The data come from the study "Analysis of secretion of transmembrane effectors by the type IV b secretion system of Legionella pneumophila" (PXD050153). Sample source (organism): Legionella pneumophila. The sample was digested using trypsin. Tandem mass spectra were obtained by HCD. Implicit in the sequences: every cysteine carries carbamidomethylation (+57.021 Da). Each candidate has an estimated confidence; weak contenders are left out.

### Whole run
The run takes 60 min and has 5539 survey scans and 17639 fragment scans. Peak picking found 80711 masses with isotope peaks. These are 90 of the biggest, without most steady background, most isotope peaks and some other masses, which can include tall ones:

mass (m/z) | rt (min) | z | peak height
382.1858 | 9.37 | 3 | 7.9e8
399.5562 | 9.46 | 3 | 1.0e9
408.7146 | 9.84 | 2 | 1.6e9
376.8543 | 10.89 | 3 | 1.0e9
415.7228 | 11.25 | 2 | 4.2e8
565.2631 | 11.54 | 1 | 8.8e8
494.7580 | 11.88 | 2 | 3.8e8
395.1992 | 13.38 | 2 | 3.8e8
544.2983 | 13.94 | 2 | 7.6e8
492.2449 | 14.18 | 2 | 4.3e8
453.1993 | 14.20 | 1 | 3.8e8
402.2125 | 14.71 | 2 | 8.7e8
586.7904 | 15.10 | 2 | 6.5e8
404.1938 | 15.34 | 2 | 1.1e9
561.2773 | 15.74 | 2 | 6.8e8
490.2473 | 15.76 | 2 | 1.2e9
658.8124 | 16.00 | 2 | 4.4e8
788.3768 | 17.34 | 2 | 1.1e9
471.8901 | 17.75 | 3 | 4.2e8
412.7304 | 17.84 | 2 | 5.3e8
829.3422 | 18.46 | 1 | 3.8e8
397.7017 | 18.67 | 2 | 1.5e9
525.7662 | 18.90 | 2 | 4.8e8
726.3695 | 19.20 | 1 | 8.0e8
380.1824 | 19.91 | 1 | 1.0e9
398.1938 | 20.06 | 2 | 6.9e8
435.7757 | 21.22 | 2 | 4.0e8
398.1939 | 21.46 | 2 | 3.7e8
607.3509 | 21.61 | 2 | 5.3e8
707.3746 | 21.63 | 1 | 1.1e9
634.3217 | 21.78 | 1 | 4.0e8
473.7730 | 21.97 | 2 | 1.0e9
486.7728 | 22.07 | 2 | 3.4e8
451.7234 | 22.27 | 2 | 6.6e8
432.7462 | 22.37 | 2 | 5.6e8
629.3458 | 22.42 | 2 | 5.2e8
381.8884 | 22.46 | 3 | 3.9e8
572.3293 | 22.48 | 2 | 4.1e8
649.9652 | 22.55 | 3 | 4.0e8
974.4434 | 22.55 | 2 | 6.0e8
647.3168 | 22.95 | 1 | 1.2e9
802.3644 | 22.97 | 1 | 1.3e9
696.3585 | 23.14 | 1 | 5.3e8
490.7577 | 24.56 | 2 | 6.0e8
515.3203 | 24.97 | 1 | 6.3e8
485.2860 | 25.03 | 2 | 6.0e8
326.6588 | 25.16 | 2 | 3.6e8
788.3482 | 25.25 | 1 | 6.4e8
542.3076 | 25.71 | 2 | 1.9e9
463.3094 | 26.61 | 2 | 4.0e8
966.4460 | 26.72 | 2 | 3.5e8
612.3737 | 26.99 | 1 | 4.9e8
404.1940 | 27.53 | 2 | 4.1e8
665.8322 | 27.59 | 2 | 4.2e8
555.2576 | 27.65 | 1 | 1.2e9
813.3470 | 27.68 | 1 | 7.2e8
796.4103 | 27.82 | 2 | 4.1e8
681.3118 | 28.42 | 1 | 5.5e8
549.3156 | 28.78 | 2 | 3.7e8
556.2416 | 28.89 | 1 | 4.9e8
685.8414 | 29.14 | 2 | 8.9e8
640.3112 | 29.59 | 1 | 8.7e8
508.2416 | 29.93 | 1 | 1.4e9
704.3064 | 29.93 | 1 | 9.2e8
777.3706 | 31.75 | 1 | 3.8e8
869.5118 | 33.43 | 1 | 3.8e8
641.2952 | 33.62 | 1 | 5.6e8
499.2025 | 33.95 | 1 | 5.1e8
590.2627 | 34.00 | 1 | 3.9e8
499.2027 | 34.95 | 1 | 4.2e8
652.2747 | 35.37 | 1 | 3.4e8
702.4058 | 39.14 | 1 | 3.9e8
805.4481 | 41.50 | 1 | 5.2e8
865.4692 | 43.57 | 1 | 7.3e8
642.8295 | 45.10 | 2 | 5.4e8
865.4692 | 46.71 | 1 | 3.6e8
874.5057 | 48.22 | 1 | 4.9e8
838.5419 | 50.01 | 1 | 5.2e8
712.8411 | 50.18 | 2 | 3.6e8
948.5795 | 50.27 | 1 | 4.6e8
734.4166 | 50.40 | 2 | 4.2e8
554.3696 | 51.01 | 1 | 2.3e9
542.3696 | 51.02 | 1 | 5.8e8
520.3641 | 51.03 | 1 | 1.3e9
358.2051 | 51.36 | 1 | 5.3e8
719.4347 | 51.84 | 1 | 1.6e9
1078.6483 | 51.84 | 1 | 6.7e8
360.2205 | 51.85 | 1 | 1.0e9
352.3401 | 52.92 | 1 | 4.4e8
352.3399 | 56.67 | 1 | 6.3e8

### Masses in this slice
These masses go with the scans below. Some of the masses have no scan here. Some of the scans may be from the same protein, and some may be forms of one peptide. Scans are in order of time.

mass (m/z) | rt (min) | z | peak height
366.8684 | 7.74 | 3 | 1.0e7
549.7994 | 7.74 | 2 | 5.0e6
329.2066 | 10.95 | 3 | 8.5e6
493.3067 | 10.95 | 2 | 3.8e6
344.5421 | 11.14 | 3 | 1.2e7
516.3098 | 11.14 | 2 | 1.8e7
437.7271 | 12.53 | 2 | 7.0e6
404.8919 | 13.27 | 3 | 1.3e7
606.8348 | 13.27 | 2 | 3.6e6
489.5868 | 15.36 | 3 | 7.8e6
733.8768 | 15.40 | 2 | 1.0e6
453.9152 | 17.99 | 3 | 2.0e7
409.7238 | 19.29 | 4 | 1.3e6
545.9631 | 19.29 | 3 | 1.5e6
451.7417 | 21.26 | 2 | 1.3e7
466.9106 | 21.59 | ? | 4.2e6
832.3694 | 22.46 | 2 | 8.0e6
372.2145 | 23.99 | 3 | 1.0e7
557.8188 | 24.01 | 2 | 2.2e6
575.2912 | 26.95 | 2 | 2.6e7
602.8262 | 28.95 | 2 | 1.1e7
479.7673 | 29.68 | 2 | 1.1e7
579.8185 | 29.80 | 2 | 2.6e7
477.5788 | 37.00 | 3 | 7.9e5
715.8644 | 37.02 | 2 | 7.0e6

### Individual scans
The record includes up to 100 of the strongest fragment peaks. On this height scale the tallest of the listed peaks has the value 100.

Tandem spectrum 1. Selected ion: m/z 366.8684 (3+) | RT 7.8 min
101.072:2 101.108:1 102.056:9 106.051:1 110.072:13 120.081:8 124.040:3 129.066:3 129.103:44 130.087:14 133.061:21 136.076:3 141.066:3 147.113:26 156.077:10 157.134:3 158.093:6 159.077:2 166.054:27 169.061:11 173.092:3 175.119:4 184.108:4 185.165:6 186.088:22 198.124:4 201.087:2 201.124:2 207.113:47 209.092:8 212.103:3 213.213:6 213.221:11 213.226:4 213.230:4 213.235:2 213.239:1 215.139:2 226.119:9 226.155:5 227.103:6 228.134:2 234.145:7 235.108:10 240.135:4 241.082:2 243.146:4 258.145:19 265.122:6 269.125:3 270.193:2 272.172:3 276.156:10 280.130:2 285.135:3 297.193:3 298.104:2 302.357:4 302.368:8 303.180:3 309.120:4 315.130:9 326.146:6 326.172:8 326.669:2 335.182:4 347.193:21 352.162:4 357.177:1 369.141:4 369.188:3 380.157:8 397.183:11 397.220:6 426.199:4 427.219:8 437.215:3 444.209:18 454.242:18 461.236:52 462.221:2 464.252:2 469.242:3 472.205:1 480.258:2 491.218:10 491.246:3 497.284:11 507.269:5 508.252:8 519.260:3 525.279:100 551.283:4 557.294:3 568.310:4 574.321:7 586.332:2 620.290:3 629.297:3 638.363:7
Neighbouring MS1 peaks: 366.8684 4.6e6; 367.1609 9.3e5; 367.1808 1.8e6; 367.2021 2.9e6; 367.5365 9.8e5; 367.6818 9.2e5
Leading candidate: KPNGGAINAEK
Match probability: 0.99
Protein: Dihydrolipoyl dehydrogenase (lpdA, Q5ZVD8)
Fragment ions: [(147.113, "y1 +K"), (276.156, "y2 +E"), (347.193, "y3 +A"), (461.236, "y4 +N"), (574.321, "y5 +I"), (226.155, "b2 +KP"), (397.220, "b4 +NG"), (454.242, "b5 +G"), (525.279, "b6 +A"), (638.363, "b7 +I"), (129.103, "y1-H2O"), (130.087, "y1-NH3"), (258.145, "y2-H2O"), (444.209, "y4-NH3"), (557.294, "y5-NH3"), (437.215, "b5-NH3"), (507.269, "b6-H2O"), (508.252, "b6-NH3"), (101.108, "a1"), (497.284, "a6"), (186.088, "int. GGA"), (269.125, "int. PNG"), (315.130, "int. NAE"), (326.146, "int. PNGG"), (397.183, "int. PNGGA"), (102.056, "E immonium")]

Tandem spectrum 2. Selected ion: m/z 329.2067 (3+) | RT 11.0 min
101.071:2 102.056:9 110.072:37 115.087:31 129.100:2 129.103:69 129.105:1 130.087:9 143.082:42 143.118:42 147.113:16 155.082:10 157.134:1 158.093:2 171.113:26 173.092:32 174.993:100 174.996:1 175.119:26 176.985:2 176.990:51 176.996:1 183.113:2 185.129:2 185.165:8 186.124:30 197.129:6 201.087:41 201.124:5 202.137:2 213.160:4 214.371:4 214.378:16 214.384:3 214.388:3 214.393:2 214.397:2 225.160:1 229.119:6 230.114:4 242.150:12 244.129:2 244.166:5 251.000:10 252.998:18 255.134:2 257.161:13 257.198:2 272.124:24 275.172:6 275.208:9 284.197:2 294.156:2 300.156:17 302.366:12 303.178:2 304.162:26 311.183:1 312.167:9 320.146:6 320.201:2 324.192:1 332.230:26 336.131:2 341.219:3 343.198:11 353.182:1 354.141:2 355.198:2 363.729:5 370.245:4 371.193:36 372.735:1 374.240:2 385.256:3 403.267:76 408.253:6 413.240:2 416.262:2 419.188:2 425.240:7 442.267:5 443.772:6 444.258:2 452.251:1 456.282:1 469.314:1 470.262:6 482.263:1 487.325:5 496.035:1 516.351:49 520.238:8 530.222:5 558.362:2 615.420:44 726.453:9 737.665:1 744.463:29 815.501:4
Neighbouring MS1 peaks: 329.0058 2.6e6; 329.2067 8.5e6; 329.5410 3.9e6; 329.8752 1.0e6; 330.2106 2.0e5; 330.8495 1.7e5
Leading candidate: VAAEVIAGKK
Match probability: 0.99
Protein: Dihydrolipoyl dehydrogenase (lpdA, Q5ZVD8)
Fragment ions: [(147.113, "y1 +K"), (275.208, "y2 +K"), (332.230, "y3 +G"), (403.267, "y4 +A"), (202.137, "y4++"), (516.351, "y5 +I"), (615.420, "y6 +V"), (744.463, "y7 +E"), (372.735, "y7++"), (815.501, "y8 +A"), (408.253, "y8++"), (443.772, "y9++ +A"), (171.113, "b2 +VA"), (242.150, "b3 +A"), (371.193, "b4 +E"), (470.262, "b5 +V"), (129.103, "y1-H2O"), (130.087, "y1-NH3"), (257.198, "y2-H2O"), (385.256, "y4-H2O"), (726.453, "y7-H2O"), (363.729, "y7-H2O++"), (353.182, "b4-H2O"), (452.251, "b5-H2O"), (143.118, "a2"), (343.198, "a4"), (442.267, "a5"), (257.161, "int. AGK"), (272.124, "int. AAE"), (284.197, "int. VIA"), (300.156, "int. AEV"), (341.219, "int. VIAG"), (370.245, "int. IAGK"), (413.240, "int. AEVI"), (102.056, "E immonium")]

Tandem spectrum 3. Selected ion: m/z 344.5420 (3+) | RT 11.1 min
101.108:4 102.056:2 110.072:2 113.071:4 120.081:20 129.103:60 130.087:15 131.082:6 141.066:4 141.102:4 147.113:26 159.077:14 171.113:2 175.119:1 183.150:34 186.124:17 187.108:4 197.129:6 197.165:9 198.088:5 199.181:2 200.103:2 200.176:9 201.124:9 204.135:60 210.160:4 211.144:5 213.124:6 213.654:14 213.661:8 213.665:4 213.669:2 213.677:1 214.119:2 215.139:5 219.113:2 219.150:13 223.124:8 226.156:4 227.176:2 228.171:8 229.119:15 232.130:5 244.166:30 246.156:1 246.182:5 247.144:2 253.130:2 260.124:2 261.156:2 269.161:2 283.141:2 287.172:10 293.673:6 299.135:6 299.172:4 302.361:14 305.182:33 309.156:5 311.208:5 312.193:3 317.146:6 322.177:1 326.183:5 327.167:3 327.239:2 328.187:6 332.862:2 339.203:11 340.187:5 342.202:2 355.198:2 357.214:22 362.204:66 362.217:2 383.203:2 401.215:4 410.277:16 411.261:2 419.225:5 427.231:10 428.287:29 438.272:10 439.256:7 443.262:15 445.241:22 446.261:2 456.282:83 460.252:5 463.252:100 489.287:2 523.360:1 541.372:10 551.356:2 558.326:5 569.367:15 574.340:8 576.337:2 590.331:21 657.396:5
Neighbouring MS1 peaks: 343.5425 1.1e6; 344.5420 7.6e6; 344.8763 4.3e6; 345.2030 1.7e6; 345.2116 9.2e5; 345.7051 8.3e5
Leading candidate: KVEVITGTGK
Match probability: 0.99
Protein: Dihydrolipoyl dehydrogenase (lpdA, Q5ZVD8)
Fragment ions: [(147.113, "y1 +K"), (204.135, "y2 +G"), (305.182, "y3 +T"), (362.204, "y4 +G"), (463.252, "y5 +T"), (232.130, "y5++"), (576.337, "y6 +I"), (228.171, "b2 +KV"), (357.214, "b3 +E"), (456.282, "b4 +V"), (569.367, "b5 +I"), (129.103, "y1-H2O"), (130.087, "y1-NH3"), (186.124, "y2-H2O"), (187.108, "y2-NH3"), (287.172, "y3-H2O"), (445.241, "y5-H2O"), (223.124, "y5-H2O++"), (558.326, "y6-H2O"), (657.396, "y7-H2O"), (210.160, "b2-H2O"), (211.144, "b2-NH3"), (339.203, "b3-H2O"), (340.187, "b3-NH3"), (438.272, "b4-H2O"), (439.256, "b4-NH3"), (551.356, "b5-H2O"), (101.108, "a1"), (200.176, "a2"), (428.287, "a4"), (541.372, "a5"), (131.082, "int. TG-CO"), (141.066, "int. TG-H2O"), (159.077, "int. TG"), (197.129, "int. IT-H2O"), (201.124, "int. VE-CO"), (215.139, "int. IT"), (229.119, "int. VE"), (260.124, "int. TGT"), (317.146, "int. TGTG"), (328.187, "int. VEV"), (342.202, "int. EVI"), (102.056, "E immonium")]

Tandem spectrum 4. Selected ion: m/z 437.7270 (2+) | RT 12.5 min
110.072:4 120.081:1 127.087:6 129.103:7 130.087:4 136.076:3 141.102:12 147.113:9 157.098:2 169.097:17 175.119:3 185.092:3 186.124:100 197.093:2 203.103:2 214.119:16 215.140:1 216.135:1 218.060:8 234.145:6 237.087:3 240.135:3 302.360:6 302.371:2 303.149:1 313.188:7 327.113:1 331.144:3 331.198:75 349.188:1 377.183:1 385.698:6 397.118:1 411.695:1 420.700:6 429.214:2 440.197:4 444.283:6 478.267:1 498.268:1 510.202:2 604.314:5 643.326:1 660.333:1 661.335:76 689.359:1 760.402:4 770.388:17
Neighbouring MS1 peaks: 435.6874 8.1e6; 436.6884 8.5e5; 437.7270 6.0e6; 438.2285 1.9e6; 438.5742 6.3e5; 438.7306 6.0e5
Leading candidate: NVGCIPSK
Match probability: 0.99
Protein: Dihydrolipoyl dehydrogenase (lpdA, Q5ZVD8)
Fragment ions: [(147.113, "y1 +K"), (234.145, "y2 +S"), (331.198, "y3 +P"), (444.283, "y4 +I"), (604.314, "y5 +C"), (661.335, "y6 +G"), (760.402, "y7 +V"), (214.119, "b2 +NV"), (129.103, "y1-H2O"), (130.087, "y1-NH3"), (216.135, "y2-H2O"), (313.188, "y3-H2O"), (643.326, "y6-H2O"), (197.093, "b2-NH3"), (186.124, "a2"), (429.214, "p-NH3++"), (157.098, "int. VG"), (185.092, "int. PS"), (218.060, "int. GC"), (331.144, "int. GCI")]

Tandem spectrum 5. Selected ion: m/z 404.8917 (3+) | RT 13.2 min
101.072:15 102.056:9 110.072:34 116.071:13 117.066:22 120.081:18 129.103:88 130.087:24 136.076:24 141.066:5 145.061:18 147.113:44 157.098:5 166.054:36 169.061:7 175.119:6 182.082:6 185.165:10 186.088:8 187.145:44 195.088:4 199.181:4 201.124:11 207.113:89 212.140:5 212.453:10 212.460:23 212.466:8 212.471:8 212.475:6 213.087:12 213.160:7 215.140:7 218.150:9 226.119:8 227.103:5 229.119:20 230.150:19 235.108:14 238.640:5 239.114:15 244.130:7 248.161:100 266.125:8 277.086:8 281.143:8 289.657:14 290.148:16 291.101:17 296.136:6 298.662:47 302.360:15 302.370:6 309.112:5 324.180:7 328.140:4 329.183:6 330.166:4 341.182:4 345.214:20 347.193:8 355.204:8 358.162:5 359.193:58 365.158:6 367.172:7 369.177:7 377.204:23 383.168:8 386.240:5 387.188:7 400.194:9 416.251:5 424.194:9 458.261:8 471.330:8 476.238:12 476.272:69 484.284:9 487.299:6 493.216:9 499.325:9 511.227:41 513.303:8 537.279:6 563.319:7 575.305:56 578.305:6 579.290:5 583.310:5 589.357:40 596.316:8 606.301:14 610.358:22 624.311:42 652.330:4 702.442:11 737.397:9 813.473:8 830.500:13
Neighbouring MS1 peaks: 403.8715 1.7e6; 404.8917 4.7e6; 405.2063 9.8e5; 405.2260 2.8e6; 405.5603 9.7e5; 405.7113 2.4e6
Leading candidate: SGTHQIIVETK
Match probability: 0.50
Next best: SGTHQILVETK, probability 0.50
Protein: Dihydrolipoyl dehydrogenase (lpdA, Q5ZVD8)
Fragment ions under the best match: [(147.113, "y1 +K"), (248.161, "y2 +T"), (377.204, "y3 +E"), (476.272, "y4 +V"), (238.640, "y4++"), (589.357, "y5 +I"), (702.442, "y6 +I"), (830.500, "y7 +Q"), (484.284, "y8++ +H"), (563.319, "y10++ +GT"), (145.061, "b2 +SG"), (383.168, "b4 +TH"), (511.227, "b5 +Q"), (624.311, "b6 +I"), (737.397, "b7 +I"), (129.103, "y1-H2O"), (130.087, "y1-NH3"), (230.150, "y2-H2O"), (116.071, "y2-NH3++"), (359.193, "y3-H2O"), (458.261, "y4-H2O"), (813.473, "y7-NH3"), (365.158, "b4-H2O"), (493.216, "b5-H2O"), (606.301, "b6-H2O"), (117.066, "a2"), (596.316, "a6"), (185.165, "int. IV-CO"), (201.124, "int. VE-CO"), (213.160, "int. IV"), (229.119, "int. VE"), (239.114, "int. TH"), (266.125, "int. HQ"), (296.136, "int. GTH"), (330.166, "int. VET"), (367.172, "int. THQ"), (424.194, "int. GTHQ"), (101.072, "Q immonium"), (102.056, "E immonium"), (110.072, "H immonium")]

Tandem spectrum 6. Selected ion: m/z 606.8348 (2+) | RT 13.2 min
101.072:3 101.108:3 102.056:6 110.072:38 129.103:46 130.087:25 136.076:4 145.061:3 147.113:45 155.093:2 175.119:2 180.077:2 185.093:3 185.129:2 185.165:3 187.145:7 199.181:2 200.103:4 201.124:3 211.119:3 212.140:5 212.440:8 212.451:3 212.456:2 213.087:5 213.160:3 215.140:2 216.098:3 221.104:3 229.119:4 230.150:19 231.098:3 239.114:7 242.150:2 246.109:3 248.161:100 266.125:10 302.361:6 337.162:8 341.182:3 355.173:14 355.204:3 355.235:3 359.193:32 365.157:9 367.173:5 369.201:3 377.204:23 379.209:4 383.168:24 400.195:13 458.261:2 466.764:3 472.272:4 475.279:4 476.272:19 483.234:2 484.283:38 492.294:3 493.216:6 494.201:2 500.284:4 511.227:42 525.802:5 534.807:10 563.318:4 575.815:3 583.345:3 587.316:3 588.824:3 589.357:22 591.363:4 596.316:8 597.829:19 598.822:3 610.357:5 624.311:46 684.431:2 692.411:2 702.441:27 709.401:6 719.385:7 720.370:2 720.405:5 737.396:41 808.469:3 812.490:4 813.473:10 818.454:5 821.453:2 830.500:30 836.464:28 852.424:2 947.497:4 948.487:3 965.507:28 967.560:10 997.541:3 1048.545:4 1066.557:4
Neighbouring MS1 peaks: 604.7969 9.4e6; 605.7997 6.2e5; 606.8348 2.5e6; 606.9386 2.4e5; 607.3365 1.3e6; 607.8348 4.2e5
Leading candidate: SGTHQIIVETK
Match probability: 0.50
Next best: SGTHQILVETK, probability 0.50
Protein: Dihydrolipoyl dehydrogenase (lpdA, Q5ZVD8)
Fragment ions under the best match: [(147.113, "y1 +K"), (248.161, "y2 +T"), (377.204, "y3 +E"), (476.272, "y4 +V"), (589.357, "y5 +I"), (702.441, "y6 +I"), (830.500, "y7 +Q"), (967.560, "y8 +H"), (484.283, "y8++"), (534.807, "y9++ +T"), (563.318, "y10++ +G"), (145.061, "b2 +SG"), (246.109, "b3 +T"), (383.168, "b4 +H"), (511.227, "b5 +Q"), (624.311, "b6 +I"), (737.396, "b7 +I"), (369.201, "b7++"), (836.464, "b8 +V"), (965.507, "b9 +E"), (1066.557, "b10 +T"), (129.103, "y1-H2O"), (130.087, "y1-NH3"), (230.150, "y2-H2O"), (359.193, "y3-H2O"), (458.261, "y4-H2O"), (684.431, "y6-H2O"), (812.490, "y7-H2O"), (813.473, "y7-NH3"), (475.279, "y8-H2O++"), (525.802, "y9-H2O++"), (365.157, "b4-H2O"), (493.216, "b5-H2O"), (494.201, "b5-NH3"), (719.385, "b7-H2O"), (720.370, "b7-NH3"), (818.454, "b8-H2O"), (947.497, "b9-H2O"), (948.487, "b9-NH3"), (1048.545, "b10-H2O"), (355.173, "a4"), (483.234, "a5"), (596.316, "a6"), (709.401, "a7"), (808.469, "a8"), (597.829, "p-H2O++"), (185.165, "int. IV-CO"), (201.124, "int. VE-CO"), (211.119, "int. TH-CO"), (213.087, "int. ET-H2O"), (213.160, "int. IV"), (221.104, "int. TH-H2O"), (229.119, "int. VE"), (231.098, "int. ET"), (239.114, "int. TH"), (242.150, "int. QI"), (266.125, "int. HQ"), (355.235, "int. QII"), (367.173, "int. THQ"), (379.209, "int. HQI"), (492.294, "int. HQII"), (101.072, "Q immonium"), (101.108, "K immonium"), (102.056, "E immonium"), (110.072, "H immonium")]

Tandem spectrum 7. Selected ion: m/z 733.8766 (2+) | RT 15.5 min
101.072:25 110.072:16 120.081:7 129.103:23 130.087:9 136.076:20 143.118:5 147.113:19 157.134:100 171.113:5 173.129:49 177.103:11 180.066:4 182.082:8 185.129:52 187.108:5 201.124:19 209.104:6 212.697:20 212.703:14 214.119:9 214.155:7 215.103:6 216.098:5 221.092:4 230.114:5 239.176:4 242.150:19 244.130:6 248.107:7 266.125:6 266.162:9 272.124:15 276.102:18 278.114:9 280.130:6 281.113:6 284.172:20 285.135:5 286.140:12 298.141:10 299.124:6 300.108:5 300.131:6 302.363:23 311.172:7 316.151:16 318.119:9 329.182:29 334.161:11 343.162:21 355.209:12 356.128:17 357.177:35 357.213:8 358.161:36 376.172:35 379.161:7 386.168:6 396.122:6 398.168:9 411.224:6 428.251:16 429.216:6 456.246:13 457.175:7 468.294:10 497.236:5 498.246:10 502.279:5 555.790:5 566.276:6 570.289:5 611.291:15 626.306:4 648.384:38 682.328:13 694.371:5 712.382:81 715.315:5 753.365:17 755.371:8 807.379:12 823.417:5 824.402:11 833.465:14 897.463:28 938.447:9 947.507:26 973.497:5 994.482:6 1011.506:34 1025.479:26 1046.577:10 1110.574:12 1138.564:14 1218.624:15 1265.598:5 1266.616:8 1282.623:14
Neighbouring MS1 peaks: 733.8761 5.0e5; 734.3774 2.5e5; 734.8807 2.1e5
Leading candidate: AIGDVNGQPM[Oxidation]LAHK
Match probability: 0.99
Protein: Dihydrolipoyl dehydrogenase (lpdA, Q5ZVD8)
Fragment ions: [(147.113, "y1 +K"), (284.172, "y2 +H"), (355.209, "y3 +A"), (468.294, "y4 +L"), (712.382, "y6 +PM[Oxidation]"), (897.463, "y8 +GQ"), (1011.506, "y9 +N"), (1110.574, "y10 +V"), (555.790, "y10++"), (1282.623, "y12 +GD"), (185.129, "b2 +AI"), (242.150, "b3 +G"), (357.177, "b4 +D"), (456.246, "b5 +V"), (570.289, "b6 +N"), (755.371, "b8 +GQ"), (129.103, "y1-H2O"), (130.087, "y1-NH3"), (266.162, "y2-H2O"), (648.384, "y6-CH4SO"), (823.417, "y7-NH3"), (833.465, "y8-CH4SO"), (947.507, "y9-CH4SO"), (994.482, "y9-NH3"), (1046.577, "y10-CH4SO"), (1218.624, "y12-CH4SO"), (1265.598, "y12-NH3"), (157.134, "a2"), (214.155, "a3"), (329.182, "a4"), (428.251, "a5"), (272.124, "int. GDV"), (286.140, "int. IGD"), (300.131, "int. NGQ"), (386.168, "int. GDVN"), (429.216, "int. PM[Oxidation]LA"), (566.276, "int. PM[Oxidation]LAH"), (101.072, "Q immonium"), (110.072, "H immonium")]

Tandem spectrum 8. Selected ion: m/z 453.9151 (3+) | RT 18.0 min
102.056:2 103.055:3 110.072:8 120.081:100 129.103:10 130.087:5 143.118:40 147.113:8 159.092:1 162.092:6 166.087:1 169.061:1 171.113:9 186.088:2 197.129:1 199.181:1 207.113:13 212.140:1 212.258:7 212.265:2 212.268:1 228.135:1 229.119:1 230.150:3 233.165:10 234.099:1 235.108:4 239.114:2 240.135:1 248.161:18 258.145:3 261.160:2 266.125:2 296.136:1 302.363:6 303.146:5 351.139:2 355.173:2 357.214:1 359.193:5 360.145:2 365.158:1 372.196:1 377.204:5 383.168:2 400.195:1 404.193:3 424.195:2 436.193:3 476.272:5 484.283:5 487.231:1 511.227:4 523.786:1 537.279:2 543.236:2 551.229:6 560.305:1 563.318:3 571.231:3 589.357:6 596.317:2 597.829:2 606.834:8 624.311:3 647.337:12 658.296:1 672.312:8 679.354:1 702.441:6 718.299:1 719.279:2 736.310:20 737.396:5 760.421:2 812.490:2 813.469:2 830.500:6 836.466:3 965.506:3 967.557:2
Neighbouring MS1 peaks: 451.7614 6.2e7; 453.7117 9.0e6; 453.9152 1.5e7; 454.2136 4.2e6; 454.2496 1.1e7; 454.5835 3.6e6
Leading candidate: FSGTHQIIVETK
Match probability: 0.50
Next best: FSGTHQILVETK, probability 0.50
Protein: Dihydrolipoyl dehydrogenase (lpdA, Q5ZVD8)
Fragment ions under the best match: [(147.113, "y1 +K"), (248.161, "y2 +T"), (377.204, "y3 +E"), (476.272, "y4 +V"), (589.357, "y5 +I"), (702.441, "y6 +I"), (830.500, "y7 +Q"), (967.557, "y8 +H"), (484.283, "y8++"), (563.318, "y10++ +GT"), (606.834, "y11++ +S"), (235.108, "b2 +FS"), (658.296, "b6"), (129.103, "y1-H2O"), (130.087, "y1-NH3"), (230.150, "y2-H2O"), (359.193, "y3-H2O"), (812.490, "y7-H2O"), (813.469, "y7-NH3"), (597.829, "y11-H2O++"), (207.113, "a2"), (229.119, "int. VE"), (239.114, "int. TH"), (266.125, "int. HQ"), (296.136, "int. GTH"), (383.168, "int. SGTH"), (424.195, "int. GTHQ"), (102.056, "E immonium"), (110.072, "H immonium"), (120.081, "F immonium")]

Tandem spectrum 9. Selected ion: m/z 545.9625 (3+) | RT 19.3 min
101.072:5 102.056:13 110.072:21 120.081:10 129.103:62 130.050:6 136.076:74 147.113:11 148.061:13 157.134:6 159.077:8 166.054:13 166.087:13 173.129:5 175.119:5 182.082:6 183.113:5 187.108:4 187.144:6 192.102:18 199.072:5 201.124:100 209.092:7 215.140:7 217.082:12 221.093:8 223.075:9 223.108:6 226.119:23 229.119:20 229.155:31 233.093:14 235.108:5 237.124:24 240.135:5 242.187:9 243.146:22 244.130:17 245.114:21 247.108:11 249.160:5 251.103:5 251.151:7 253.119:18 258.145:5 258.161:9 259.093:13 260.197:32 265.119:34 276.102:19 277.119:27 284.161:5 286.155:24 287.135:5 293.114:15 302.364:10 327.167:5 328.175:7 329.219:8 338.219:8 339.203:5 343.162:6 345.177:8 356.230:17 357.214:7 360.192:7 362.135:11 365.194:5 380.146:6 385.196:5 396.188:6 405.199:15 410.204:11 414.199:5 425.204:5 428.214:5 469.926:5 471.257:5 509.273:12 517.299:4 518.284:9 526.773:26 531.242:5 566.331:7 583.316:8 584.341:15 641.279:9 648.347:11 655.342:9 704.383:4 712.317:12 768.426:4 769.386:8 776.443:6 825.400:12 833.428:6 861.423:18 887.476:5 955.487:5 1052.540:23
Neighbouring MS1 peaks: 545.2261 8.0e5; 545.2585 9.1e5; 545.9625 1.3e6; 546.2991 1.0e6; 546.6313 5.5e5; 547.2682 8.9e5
Leading candidate: DINKLPSVNHIKEE
Match probability: 0.99
Protein: Lipopolysaccharide biosynthesis glycosyltransferase (lpg0821, Q5ZXB1)
Fragment ions: [(148.061, "y1 +E"), (405.199, "y3 +KE"), (518.284, "y4 +I"), (655.342, "y5 +H"), (328.175, "y5++"), (769.386, "y6 +N"), (385.196, "y6++"), (955.487, "y8 +SV"), (1052.540, "y9 +P"), (526.773, "y9++"), (583.316, "y10++ +L"), (704.383, "y12++ +NK"), (469.926, "y12+++"), (229.119, "b2 +DI"), (343.162, "b3 +N"), (471.257, "b4 +K"), (584.341, "b5 +L"), (768.426, "b7 +PS"), (130.050, "y1-H2O"), (259.093, "y2-H2O"), (566.331, "b5-H2O"), (284.161, "b5-NH3++"), (201.124, "a2"), (356.230, "int. INK"), (365.194, "int. NHI"), (648.347, "int. PSVNHI"), (102.056, "E immonium"), (110.072, "H immonium")]

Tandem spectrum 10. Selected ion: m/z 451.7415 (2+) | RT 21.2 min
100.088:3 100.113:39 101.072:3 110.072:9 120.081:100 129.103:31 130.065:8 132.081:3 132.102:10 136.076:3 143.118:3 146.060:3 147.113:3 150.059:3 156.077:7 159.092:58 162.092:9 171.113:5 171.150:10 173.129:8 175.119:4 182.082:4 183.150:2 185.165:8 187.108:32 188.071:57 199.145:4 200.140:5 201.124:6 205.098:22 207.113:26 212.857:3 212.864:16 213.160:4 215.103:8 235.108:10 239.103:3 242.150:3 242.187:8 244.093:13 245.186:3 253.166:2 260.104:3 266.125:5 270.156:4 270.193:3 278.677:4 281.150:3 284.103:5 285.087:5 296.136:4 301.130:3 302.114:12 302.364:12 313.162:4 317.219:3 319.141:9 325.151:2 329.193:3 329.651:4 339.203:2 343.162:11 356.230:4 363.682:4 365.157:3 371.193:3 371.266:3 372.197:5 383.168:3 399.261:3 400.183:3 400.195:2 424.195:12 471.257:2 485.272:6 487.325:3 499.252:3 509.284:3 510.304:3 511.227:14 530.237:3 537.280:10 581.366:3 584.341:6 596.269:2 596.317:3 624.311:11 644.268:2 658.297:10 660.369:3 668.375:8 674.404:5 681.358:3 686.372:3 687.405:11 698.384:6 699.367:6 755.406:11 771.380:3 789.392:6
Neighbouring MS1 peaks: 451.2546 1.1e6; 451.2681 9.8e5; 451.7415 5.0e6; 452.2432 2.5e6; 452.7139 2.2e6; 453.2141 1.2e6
Leading candidate: FSGTHQII
Match probability: 0.25
Next best: FSGTHQIL, probability 0.25; none of these, probability 0.50
Protein: Dihydrolipoyl dehydrogenase (lpdA, Q5ZVD8), if the peptide is right
Fragment ions under the best match: [(132.102, "y1 +I"), (245.186, "y2 +I"), (510.304, "y4 +HQ"), (668.375, "y6 +GT"), (755.406, "y7 +S"), (235.108, "b2 +FS"), (530.237, "b5 +GTH"), (658.297, "b6 +Q"), (329.651, "b6++"), (771.380, "b7 +I"), (207.113, "a2"), (296.136, "int. GTH"), (383.168, "int. SGTH"), (424.195, "int. GTHQ"), (101.072, "Q immonium"), (110.072, "H immonium"), (120.081, "F immonium")]

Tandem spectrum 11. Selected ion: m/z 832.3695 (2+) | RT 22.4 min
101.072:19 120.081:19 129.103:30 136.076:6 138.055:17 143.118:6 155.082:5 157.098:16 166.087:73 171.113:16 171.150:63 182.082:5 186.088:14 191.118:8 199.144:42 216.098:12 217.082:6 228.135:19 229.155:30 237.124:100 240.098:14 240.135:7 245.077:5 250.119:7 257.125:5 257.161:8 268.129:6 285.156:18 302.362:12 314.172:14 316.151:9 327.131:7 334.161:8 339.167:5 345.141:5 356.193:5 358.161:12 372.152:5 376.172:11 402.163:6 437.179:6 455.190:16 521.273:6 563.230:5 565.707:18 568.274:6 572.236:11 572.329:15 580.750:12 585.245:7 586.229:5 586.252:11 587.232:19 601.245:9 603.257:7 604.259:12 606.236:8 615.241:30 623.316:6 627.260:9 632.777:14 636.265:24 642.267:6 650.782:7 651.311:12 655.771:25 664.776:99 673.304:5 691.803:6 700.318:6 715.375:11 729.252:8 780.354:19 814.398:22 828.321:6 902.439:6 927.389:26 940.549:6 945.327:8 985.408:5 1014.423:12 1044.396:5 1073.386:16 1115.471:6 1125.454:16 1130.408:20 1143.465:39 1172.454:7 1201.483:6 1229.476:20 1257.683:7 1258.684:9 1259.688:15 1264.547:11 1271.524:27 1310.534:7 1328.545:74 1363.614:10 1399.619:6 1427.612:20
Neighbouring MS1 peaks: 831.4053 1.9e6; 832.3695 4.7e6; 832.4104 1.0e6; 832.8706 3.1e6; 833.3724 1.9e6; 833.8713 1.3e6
Leading candidate: VVDEAHEM[Oxidation]SEQGVAF
Match probability: 0.99
Protein: Dihydrolipoyl dehydrogenase (lpdA, Q5ZVD8)
Fragment ions: [(166.087, "y1 +F"), (237.124, "y2 +A"), (521.273, "y5 +QGV"), (199.144, "b2 +VV"), (314.172, "b3 +D"), (651.311, "b6 +EAH"), (780.354, "b7 +E"), (927.389, "b8 +M[Oxidation]"), (1014.423, "b9 +S"), (1143.465, "b10 +E"), (572.236, "b10++"), (1271.524, "b11 +Q"), (636.265, "b11++"), (1328.545, "b12 +G"), (664.776, "b12++"), (1427.612, "b13 +V"), (455.190, "b8-H2O++"), (1125.454, "b10-H2O"), (563.230, "b10-H2O++"), (627.260, "b11-H2O++"), (1264.547, "b12-CH4SO"), (1310.534, "b12-H2O"), (655.771, "b12-H2O++"), (1363.614, "b13-CH4SO"), (171.150, "a2"), (623.316, "a6"), (1115.471, "a10"), (1399.619, "a13"), (129.103, "int. GV-CO"), (143.118, "int. VA-CO"), (157.098, "int. GV"), (171.113, "int. VA"), (186.088, "int. QG"), (217.082, "int. SE"), (228.135, "int. GVA"), (245.077, "int. DE"), (285.156, "int. QGV"), (327.131, "int. SEQ-H2O"), (345.141, "int. SEQ"), (356.193, "int. QGVA"), (402.163, "int. SEQG"), (101.072, "Q immonium"), (120.081, "F immonium")]

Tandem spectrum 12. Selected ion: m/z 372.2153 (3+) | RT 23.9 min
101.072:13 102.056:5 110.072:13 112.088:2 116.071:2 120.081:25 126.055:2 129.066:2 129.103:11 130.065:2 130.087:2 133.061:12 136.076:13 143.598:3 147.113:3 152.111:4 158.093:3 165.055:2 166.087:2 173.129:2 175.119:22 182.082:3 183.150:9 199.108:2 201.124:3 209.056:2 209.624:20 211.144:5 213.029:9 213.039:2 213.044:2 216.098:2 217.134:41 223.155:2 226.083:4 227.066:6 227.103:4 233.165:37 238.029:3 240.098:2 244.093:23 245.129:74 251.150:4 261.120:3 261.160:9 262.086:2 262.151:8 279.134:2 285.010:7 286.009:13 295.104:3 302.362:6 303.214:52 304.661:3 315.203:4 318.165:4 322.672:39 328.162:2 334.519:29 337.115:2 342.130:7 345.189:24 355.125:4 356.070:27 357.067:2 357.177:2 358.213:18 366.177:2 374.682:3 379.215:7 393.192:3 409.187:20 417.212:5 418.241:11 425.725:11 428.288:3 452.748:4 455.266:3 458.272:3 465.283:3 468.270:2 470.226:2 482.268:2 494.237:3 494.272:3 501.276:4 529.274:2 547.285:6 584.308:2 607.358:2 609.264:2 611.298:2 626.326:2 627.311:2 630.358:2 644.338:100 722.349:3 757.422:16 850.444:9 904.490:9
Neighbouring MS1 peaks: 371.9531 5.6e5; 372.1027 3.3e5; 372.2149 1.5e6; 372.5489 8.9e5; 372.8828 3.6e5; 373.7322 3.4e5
Leading candidate: LPFIPEDKR
Match probability: 0.99
Protein: Dihydrolipoyl dehydrogenase (lpdA, Q5ZVD8)
Fragment ions: [(175.119, "y1 +R"), (303.214, "y2 +K"), (152.111, "y2++"), (418.241, "y3 +D"), (209.624, "y3++"), (547.285, "y4 +E"), (644.338, "y5 +P"), (322.672, "y5++"), (757.422, "y6 +I"), (379.215, "y6++"), (904.490, "y7 +F"), (452.748, "y7++"), (501.276, "y8++ +P"), (334.519, "y8+++"), (211.144, "b2 +LP"), (358.213, "b3 +F"), (158.093, "y1-NH3"), (143.598, "y2-NH3++"), (529.274, "y4-H2O"), (626.326, "y5-H2O"), (627.311, "y5-NH3"), (183.150, "a2"), (342.130, "int. PED"), (455.266, "int. PFIP"), (470.226, "int. PEDK"), (584.308, "int. PFIPE"), (102.056, "E immonium"), (112.088, "R-NH3 immonium"), (120.081, "F immonium")]

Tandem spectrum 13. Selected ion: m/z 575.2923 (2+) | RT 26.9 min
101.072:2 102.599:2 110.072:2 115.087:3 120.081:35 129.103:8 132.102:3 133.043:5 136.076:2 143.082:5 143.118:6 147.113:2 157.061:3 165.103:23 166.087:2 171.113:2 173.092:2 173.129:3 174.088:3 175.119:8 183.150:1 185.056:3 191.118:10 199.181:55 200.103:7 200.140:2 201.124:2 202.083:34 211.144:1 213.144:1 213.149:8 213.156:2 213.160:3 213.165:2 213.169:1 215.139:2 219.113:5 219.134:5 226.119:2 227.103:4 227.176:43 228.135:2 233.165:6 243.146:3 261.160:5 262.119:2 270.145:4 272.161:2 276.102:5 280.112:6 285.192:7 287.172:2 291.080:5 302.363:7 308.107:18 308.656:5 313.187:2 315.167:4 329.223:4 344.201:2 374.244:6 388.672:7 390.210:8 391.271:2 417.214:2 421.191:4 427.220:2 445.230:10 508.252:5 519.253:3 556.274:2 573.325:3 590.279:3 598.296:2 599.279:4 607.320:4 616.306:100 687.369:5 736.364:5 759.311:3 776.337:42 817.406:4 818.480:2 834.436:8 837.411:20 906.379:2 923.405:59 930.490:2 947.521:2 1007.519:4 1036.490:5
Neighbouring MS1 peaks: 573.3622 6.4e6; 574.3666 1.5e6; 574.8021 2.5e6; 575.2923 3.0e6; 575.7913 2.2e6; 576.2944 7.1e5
Leading candidate: LLFCPETNR
Match probability: 0.99
Protein: Dihydrolipoyl dehydrogenase (lpdA, Q5ZVD8)
Fragment ions: [(175.119, "y1 +R"), (390.210, "y3 +TN"), (519.253, "y4 +E"), (616.306, "y5 +P"), (308.656, "y5++"), (776.337, "y6 +C"), (388.672, "y6++"), (923.405, "y7 +F"), (1036.490, "y8 +L"), (227.176, "b2 +LL"), (374.244, "b3 +F"), (598.296, "y5-H2O"), (599.279, "y5-NH3"), (759.311, "y6-NH3"), (906.379, "y7-NH3"), (199.181, "a2"), (227.103, "int. PE"), (233.165, "int. LF-CO"), (261.160, "int. LF"), (280.112, "int. FC-CO"), (308.107, "int. FC"), (421.191, "int. LFC"), (120.081, "F immonium"), (133.043, "C(cam) immonium")]

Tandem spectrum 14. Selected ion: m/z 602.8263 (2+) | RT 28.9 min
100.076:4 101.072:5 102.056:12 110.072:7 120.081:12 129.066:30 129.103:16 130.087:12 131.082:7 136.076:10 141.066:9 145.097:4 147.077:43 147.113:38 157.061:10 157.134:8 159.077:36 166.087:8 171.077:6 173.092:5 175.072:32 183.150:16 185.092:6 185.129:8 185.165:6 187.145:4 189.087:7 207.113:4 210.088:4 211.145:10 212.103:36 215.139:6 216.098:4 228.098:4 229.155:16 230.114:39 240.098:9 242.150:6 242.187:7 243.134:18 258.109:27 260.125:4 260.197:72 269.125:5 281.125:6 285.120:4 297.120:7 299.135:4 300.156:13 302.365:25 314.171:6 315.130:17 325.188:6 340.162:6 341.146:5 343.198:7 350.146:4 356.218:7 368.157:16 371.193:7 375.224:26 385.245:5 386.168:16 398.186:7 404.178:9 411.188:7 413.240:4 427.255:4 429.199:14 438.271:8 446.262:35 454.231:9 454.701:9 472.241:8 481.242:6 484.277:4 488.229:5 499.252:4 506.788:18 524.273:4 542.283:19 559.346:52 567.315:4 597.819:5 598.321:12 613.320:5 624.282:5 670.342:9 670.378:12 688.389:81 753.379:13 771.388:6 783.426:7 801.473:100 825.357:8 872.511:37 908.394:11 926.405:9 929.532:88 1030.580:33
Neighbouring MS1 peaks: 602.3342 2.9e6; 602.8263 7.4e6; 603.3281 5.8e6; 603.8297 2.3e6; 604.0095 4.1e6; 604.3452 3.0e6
Leading candidate: SSTGALELADIK
Match probability: 0.99
Protein: Dihydrolipoyl dehydrogenase (lpdA, Q5ZVD8)
Fragment ions: [(147.113, "y1 +K"), (260.197, "y2 +I"), (375.224, "y3 +D"), (446.262, "y4 +A"), (559.346, "y5 +L"), (688.389, "y6 +E"), (801.473, "y7 +L"), (872.511, "y8 +A"), (929.532, "y9 +G"), (1030.580, "y10 +T"), (175.072, "b2 +SS"), (404.178, "b5 +TGA"), (129.103, "y1-H2O"), (130.087, "y1-NH3"), (242.187, "y2-H2O"), (670.378, "y6-H2O"), (506.788, "y10-H2O++"), (157.061, "b2-H2O"), (258.109, "b3-H2O"), (315.130, "b4-H2O"), (386.168, "b5-H2O"), (499.252, "b6-H2O"), (147.077, "a2"), (101.072, "int. GA-CO"), (129.066, "int. GA"), (131.082, "int. TG-CO"), (141.066, "int. TG-H2O"), (157.134, "int. AL-CO"), (159.077, "int. TG"), (171.077, "int. ST-H2O"), (185.129, "int. AL"), (189.087, "int. ST"), (212.103, "int. TGA-H2O"), (215.139, "int. LE-CO"), (230.114, "int. TGA"), (242.150, "int. GAL"), (243.134, "int. LE"), (300.156, "int. LAD"), (314.171, "int. ALE"), (343.198, "int. TGAL"), (356.218, "int. LEL"), (371.193, "int. GALE"), (413.240, "int. LADI"), (427.255, "int. ALEL"), (429.199, "int. ELAD"), (102.056, "E immonium")]

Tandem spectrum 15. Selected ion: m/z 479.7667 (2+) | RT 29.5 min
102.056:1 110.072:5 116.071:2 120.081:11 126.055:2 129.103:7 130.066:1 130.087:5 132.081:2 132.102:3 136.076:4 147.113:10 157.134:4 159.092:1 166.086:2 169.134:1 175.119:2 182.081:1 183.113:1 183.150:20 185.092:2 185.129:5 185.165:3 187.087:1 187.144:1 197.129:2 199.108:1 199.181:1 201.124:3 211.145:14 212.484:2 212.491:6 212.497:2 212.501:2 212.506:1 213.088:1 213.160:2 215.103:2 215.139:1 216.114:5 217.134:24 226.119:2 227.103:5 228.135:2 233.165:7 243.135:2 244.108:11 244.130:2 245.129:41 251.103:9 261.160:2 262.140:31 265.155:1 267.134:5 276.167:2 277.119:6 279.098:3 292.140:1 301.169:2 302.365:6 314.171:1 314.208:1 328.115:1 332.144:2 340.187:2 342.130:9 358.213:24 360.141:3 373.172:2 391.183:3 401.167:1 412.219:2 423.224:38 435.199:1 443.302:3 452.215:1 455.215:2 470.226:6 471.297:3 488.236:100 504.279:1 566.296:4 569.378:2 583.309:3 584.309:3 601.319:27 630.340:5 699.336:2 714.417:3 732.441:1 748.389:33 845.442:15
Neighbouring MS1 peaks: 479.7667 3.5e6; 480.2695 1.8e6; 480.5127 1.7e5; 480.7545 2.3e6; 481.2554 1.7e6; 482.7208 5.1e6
Relative to scan 12, this peptide measures about 156.11 Da lighter. The peaks in common include scan 12's b2 and b3. Moved by the same mass: scan 12's y2 to 147.113 (y1 here), y3 to 262.140 (y2 here), y4 to 391.183 (y3 here), y5 to 488.236 (y4 here), y6 to 601.319 (y5 here).
Leading candidate: LPFIPEDK
Match probability: 0.99
Protein: Dihydrolipoyl dehydrogenase (lpdA, Q5ZVD8)
Fragment ions: [(147.113, "y1 +K"), (262.140, "y2 +D"), (391.183, "y3 +E"), (488.236, "y4 +P"), (601.319, "y5 +I"), (748.389, "y6 +F"), (845.442, "y7 +P"), (423.224, "y7++"), (211.145, "b2 +LP"), (358.213, "b3 +F"), (471.297, "b4 +I"), (129.103, "y1-H2O"), (130.087, "y1-NH3"), (244.130, "y2-H2O"), (373.172, "y3-H2O"), (470.226, "y4-H2O"), (583.309, "y5-H2O"), (183.150, "a2"), (443.302, "a4"), (199.108, "int. PE-CO"), (217.134, "int. PF-CO"), (227.103, "int. PE"), (233.165, "int. FI-CO"), (245.129, "int. PF"), (261.160, "int. FI"), (340.187, "int. IPE"), (342.130, "int. PED"), (455.215, "int. IPED"), (584.309, "int. PFIPE"), (699.336, "int. PFIPED"), (102.056, "E immonium"), (120.081, "F immonium")]

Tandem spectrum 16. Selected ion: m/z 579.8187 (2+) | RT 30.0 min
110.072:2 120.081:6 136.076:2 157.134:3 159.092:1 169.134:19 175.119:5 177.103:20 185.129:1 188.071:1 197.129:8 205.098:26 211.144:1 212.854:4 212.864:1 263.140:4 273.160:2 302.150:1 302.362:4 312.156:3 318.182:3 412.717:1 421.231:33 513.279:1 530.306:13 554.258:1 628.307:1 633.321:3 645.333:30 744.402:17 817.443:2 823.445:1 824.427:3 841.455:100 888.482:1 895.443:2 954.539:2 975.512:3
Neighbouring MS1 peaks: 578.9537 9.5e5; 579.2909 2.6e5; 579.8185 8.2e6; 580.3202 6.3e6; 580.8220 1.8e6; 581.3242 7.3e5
Leading candidate: GFIPVDNQLR
Match probability: 0.99
Protein: Dihydrolipoyl dehydrogenase (lpdA, Q5ZVD8)
Fragment ions: [(175.119, "y1 +R"), (530.306, "y4 +NQL"), (645.333, "y5 +D"), (744.402, "y6 +V"), (841.455, "y7 +P"), (421.231, "y7++"), (954.539, "y8 +I"), (205.098, "b2 +GF"), (318.182, "b3 +I"), (513.279, "y4-NH3"), (628.307, "y5-NH3"), (823.445, "y7-H2O"), (824.427, "y7-NH3"), (412.717, "y7-NH3++"), (177.103, "a2"), (169.134, "int. PV-CO"), (197.129, "int. PV"), (211.144, "int. IP"), (312.156, "int. PVD"), (554.258, "int. PVDNQ"), (120.081, "F immonium")]

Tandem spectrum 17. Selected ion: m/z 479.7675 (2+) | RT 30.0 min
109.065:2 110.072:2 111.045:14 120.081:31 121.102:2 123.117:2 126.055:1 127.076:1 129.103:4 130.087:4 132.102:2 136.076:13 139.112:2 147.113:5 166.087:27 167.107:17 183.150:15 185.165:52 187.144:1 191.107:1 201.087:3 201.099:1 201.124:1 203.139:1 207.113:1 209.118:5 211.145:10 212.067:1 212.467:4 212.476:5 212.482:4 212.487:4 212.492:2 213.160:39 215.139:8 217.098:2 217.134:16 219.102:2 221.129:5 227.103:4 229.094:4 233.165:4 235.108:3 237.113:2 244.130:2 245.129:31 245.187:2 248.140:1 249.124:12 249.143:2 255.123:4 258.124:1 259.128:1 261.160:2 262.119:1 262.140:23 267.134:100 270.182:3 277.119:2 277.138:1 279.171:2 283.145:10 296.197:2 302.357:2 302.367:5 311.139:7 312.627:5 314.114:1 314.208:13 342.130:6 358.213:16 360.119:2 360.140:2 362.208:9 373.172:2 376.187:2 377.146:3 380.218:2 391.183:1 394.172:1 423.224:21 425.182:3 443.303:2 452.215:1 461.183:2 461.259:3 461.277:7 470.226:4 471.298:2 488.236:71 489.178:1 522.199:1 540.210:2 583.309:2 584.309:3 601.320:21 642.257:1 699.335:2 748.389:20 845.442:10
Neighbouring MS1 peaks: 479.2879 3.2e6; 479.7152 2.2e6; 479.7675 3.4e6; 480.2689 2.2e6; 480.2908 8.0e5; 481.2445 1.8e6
The same precursor as scan 15. Recurring here: scan 15's y1, y2, y3, y4, y5, y6, y7 and y7++.
Leading candidate: LPFIPEDK
Match probability: 0.99
Protein: Dihydrolipoyl dehydrogenase (lpdA, Q5ZVD8)
Fragment ions: [(147.113, "y1 +K"), (262.140, "y2 +D"), (391.183, "y3 +E"), (488.236, "y4 +P"), (601.320, "y5 +I"), (748.389, "y6 +F"), (845.442, "y7 +P"), (423.224, "y7++"), (211.145, "b2 +LP"), (358.213, "b3 +F"), (471.298, "b4 +I"), (129.103, "y1-H2O"), (130.087, "y1-NH3"), (244.130, "y2-H2O"), (373.172, "y3-H2O"), (470.226, "y4-H2O"), (583.309, "y5-H2O"), (183.150, "a2"), (443.303, "a4"), (342.130, "int. PED"), (584.309, "int. PFIPE"), (699.335, "int. PFIPED"), (120.081, "F immonium")]

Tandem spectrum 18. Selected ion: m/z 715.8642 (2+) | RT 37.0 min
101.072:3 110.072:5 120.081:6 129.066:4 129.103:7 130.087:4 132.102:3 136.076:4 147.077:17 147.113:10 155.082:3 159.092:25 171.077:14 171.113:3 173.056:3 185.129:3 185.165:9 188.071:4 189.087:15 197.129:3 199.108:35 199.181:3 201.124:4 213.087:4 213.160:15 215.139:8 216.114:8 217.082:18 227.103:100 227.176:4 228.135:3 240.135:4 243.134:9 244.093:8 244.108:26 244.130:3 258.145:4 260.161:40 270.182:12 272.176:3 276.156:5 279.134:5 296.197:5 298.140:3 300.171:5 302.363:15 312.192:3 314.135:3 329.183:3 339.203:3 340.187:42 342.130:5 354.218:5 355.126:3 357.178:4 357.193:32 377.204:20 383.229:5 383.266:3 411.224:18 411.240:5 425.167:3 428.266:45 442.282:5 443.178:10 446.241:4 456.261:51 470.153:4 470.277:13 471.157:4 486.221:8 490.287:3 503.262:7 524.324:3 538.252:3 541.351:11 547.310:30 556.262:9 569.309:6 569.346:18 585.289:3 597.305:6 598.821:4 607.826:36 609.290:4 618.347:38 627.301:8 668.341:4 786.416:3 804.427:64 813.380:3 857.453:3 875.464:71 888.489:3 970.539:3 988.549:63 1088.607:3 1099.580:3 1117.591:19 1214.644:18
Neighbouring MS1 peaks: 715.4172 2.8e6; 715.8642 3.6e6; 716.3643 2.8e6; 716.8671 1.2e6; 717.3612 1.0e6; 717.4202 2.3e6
Leading candidate: TDPELAWAGLTEK
Match probability: 0.99
Protein: Dihydrolipoyl dehydrogenase (lpdA, Q5ZVD8)
Fragment ions: [(147.113, "y1 +K"), (276.156, "y2 +E"), (377.204, "y3 +T"), (490.287, "y4 +L"), (547.310, "y5 +G"), (618.347, "y6 +A"), (804.427, "y7 +W"), (875.464, "y8 +A"), (988.549, "y9 +L"), (1117.591, "y10 +E"), (1214.644, "y11 +P"), (607.826, "y11++"), (217.082, "b2 +TD"), (314.135, "b3 +P"), (443.178, "b4 +E"), (556.262, "b5 +L"), (627.301, "b6 +A"), (813.380, "b7 +W"), (129.103, "y1-H2O"), (130.087, "y1-NH3"), (258.145, "y2-H2O"), (786.416, "y7-H2O"), (857.453, "y8-H2O"), (970.539, "y9-H2O"), (1099.580, "y10-H2O"), (598.821, "y11-H2O++"), (425.167, "b4-H2O"), (538.252, "b5-H2O"), (609.290, "b6-H2O"), (189.087, "a2"), (101.072, "int. AG-CO"), (129.066, "int. AG"), (171.113, "int. GL"), (185.129, "int. LA"), (197.129, "int. LT-H2O"), (199.108, "int. PE-CO"), (213.087, "int. DP"), (215.139, "int. LT"), (227.103, "int. PE"), (243.134, "int. EL"), (340.187, "int. PEL"), (342.130, "int. DPE"), (411.224, "int. PELA"), (597.305, "int. PELAW"), (668.341, "int. PELAWA"), (159.092, "W immonium")]

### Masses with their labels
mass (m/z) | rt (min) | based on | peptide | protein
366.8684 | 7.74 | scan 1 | KPNGGAINAEK | lpdA
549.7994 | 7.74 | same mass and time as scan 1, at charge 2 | KPNGGAINAEK | lpdA
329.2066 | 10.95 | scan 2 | VAAEVIAGKK | lpdA
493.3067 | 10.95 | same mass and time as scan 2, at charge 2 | VAAEVIAGKK | lpdA
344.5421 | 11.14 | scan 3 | KVEVITGTGK | lpdA
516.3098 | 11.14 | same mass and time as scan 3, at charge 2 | KVEVITGTGK | lpdA
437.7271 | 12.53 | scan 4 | NVGCIPSK | lpdA
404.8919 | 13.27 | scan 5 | SGTHQIIVETK (I or L uncertain) | lpdA
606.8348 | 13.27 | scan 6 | SGTHQIIVETK (I or L uncertain) | lpdA
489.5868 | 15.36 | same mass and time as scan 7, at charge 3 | AIGDVNGQPM[Oxidation]LAHK | lpdA
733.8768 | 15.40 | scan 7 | AIGDVNGQPM[Oxidation]LAHK | lpdA
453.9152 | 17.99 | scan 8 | FSGTHQIIVETK (I or L uncertain) | lpdA
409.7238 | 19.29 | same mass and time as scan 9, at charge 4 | DINKLPSVNHIKEE | Lipopolysaccharide biosynthesis glycosyltransferase (Q5ZXB1)
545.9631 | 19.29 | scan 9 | DINKLPSVNHIKEE | Lipopolysaccharide biosynthesis glycosyltransferase (Q5ZXB1)
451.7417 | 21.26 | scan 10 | FSGTHQII (only a guess) | lpdA, if the peptide is right
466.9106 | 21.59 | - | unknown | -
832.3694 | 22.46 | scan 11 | VVDEAHEM[Oxidation]SEQGVAF | lpdA
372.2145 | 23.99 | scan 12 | LPFIPEDKR | lpdA
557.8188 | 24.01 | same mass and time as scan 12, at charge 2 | LPFIPEDKR | lpdA
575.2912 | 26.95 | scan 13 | LLFCPETNR | lpdA
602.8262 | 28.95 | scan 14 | SSTGALELADIK | lpdA
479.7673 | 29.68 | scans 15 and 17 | LPFIPEDK | lpdA
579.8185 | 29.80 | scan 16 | GFIPVDNQLR | lpdA
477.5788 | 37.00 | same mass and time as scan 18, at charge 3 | TDPELAWAGLTEK | lpdA
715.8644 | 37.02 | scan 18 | TDPELAWAGLTEK | lpdA

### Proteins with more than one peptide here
- Scans 1, 2, 3, 4, 5, 6, 7, 8, 11, 12, 13, 14, 15, 16, 17 and 18: 14 peptides of Dihydrolipoyl dehydrogenase (lpdA, Q5ZVD8). These scans cover residues 52-59, 67-81, 114-135, 157-165, 168-179, 279-289, 298-307, 315-328, 335-344, 358-370 and 404-412 of its 479 residues. Scan 10 may belong here too.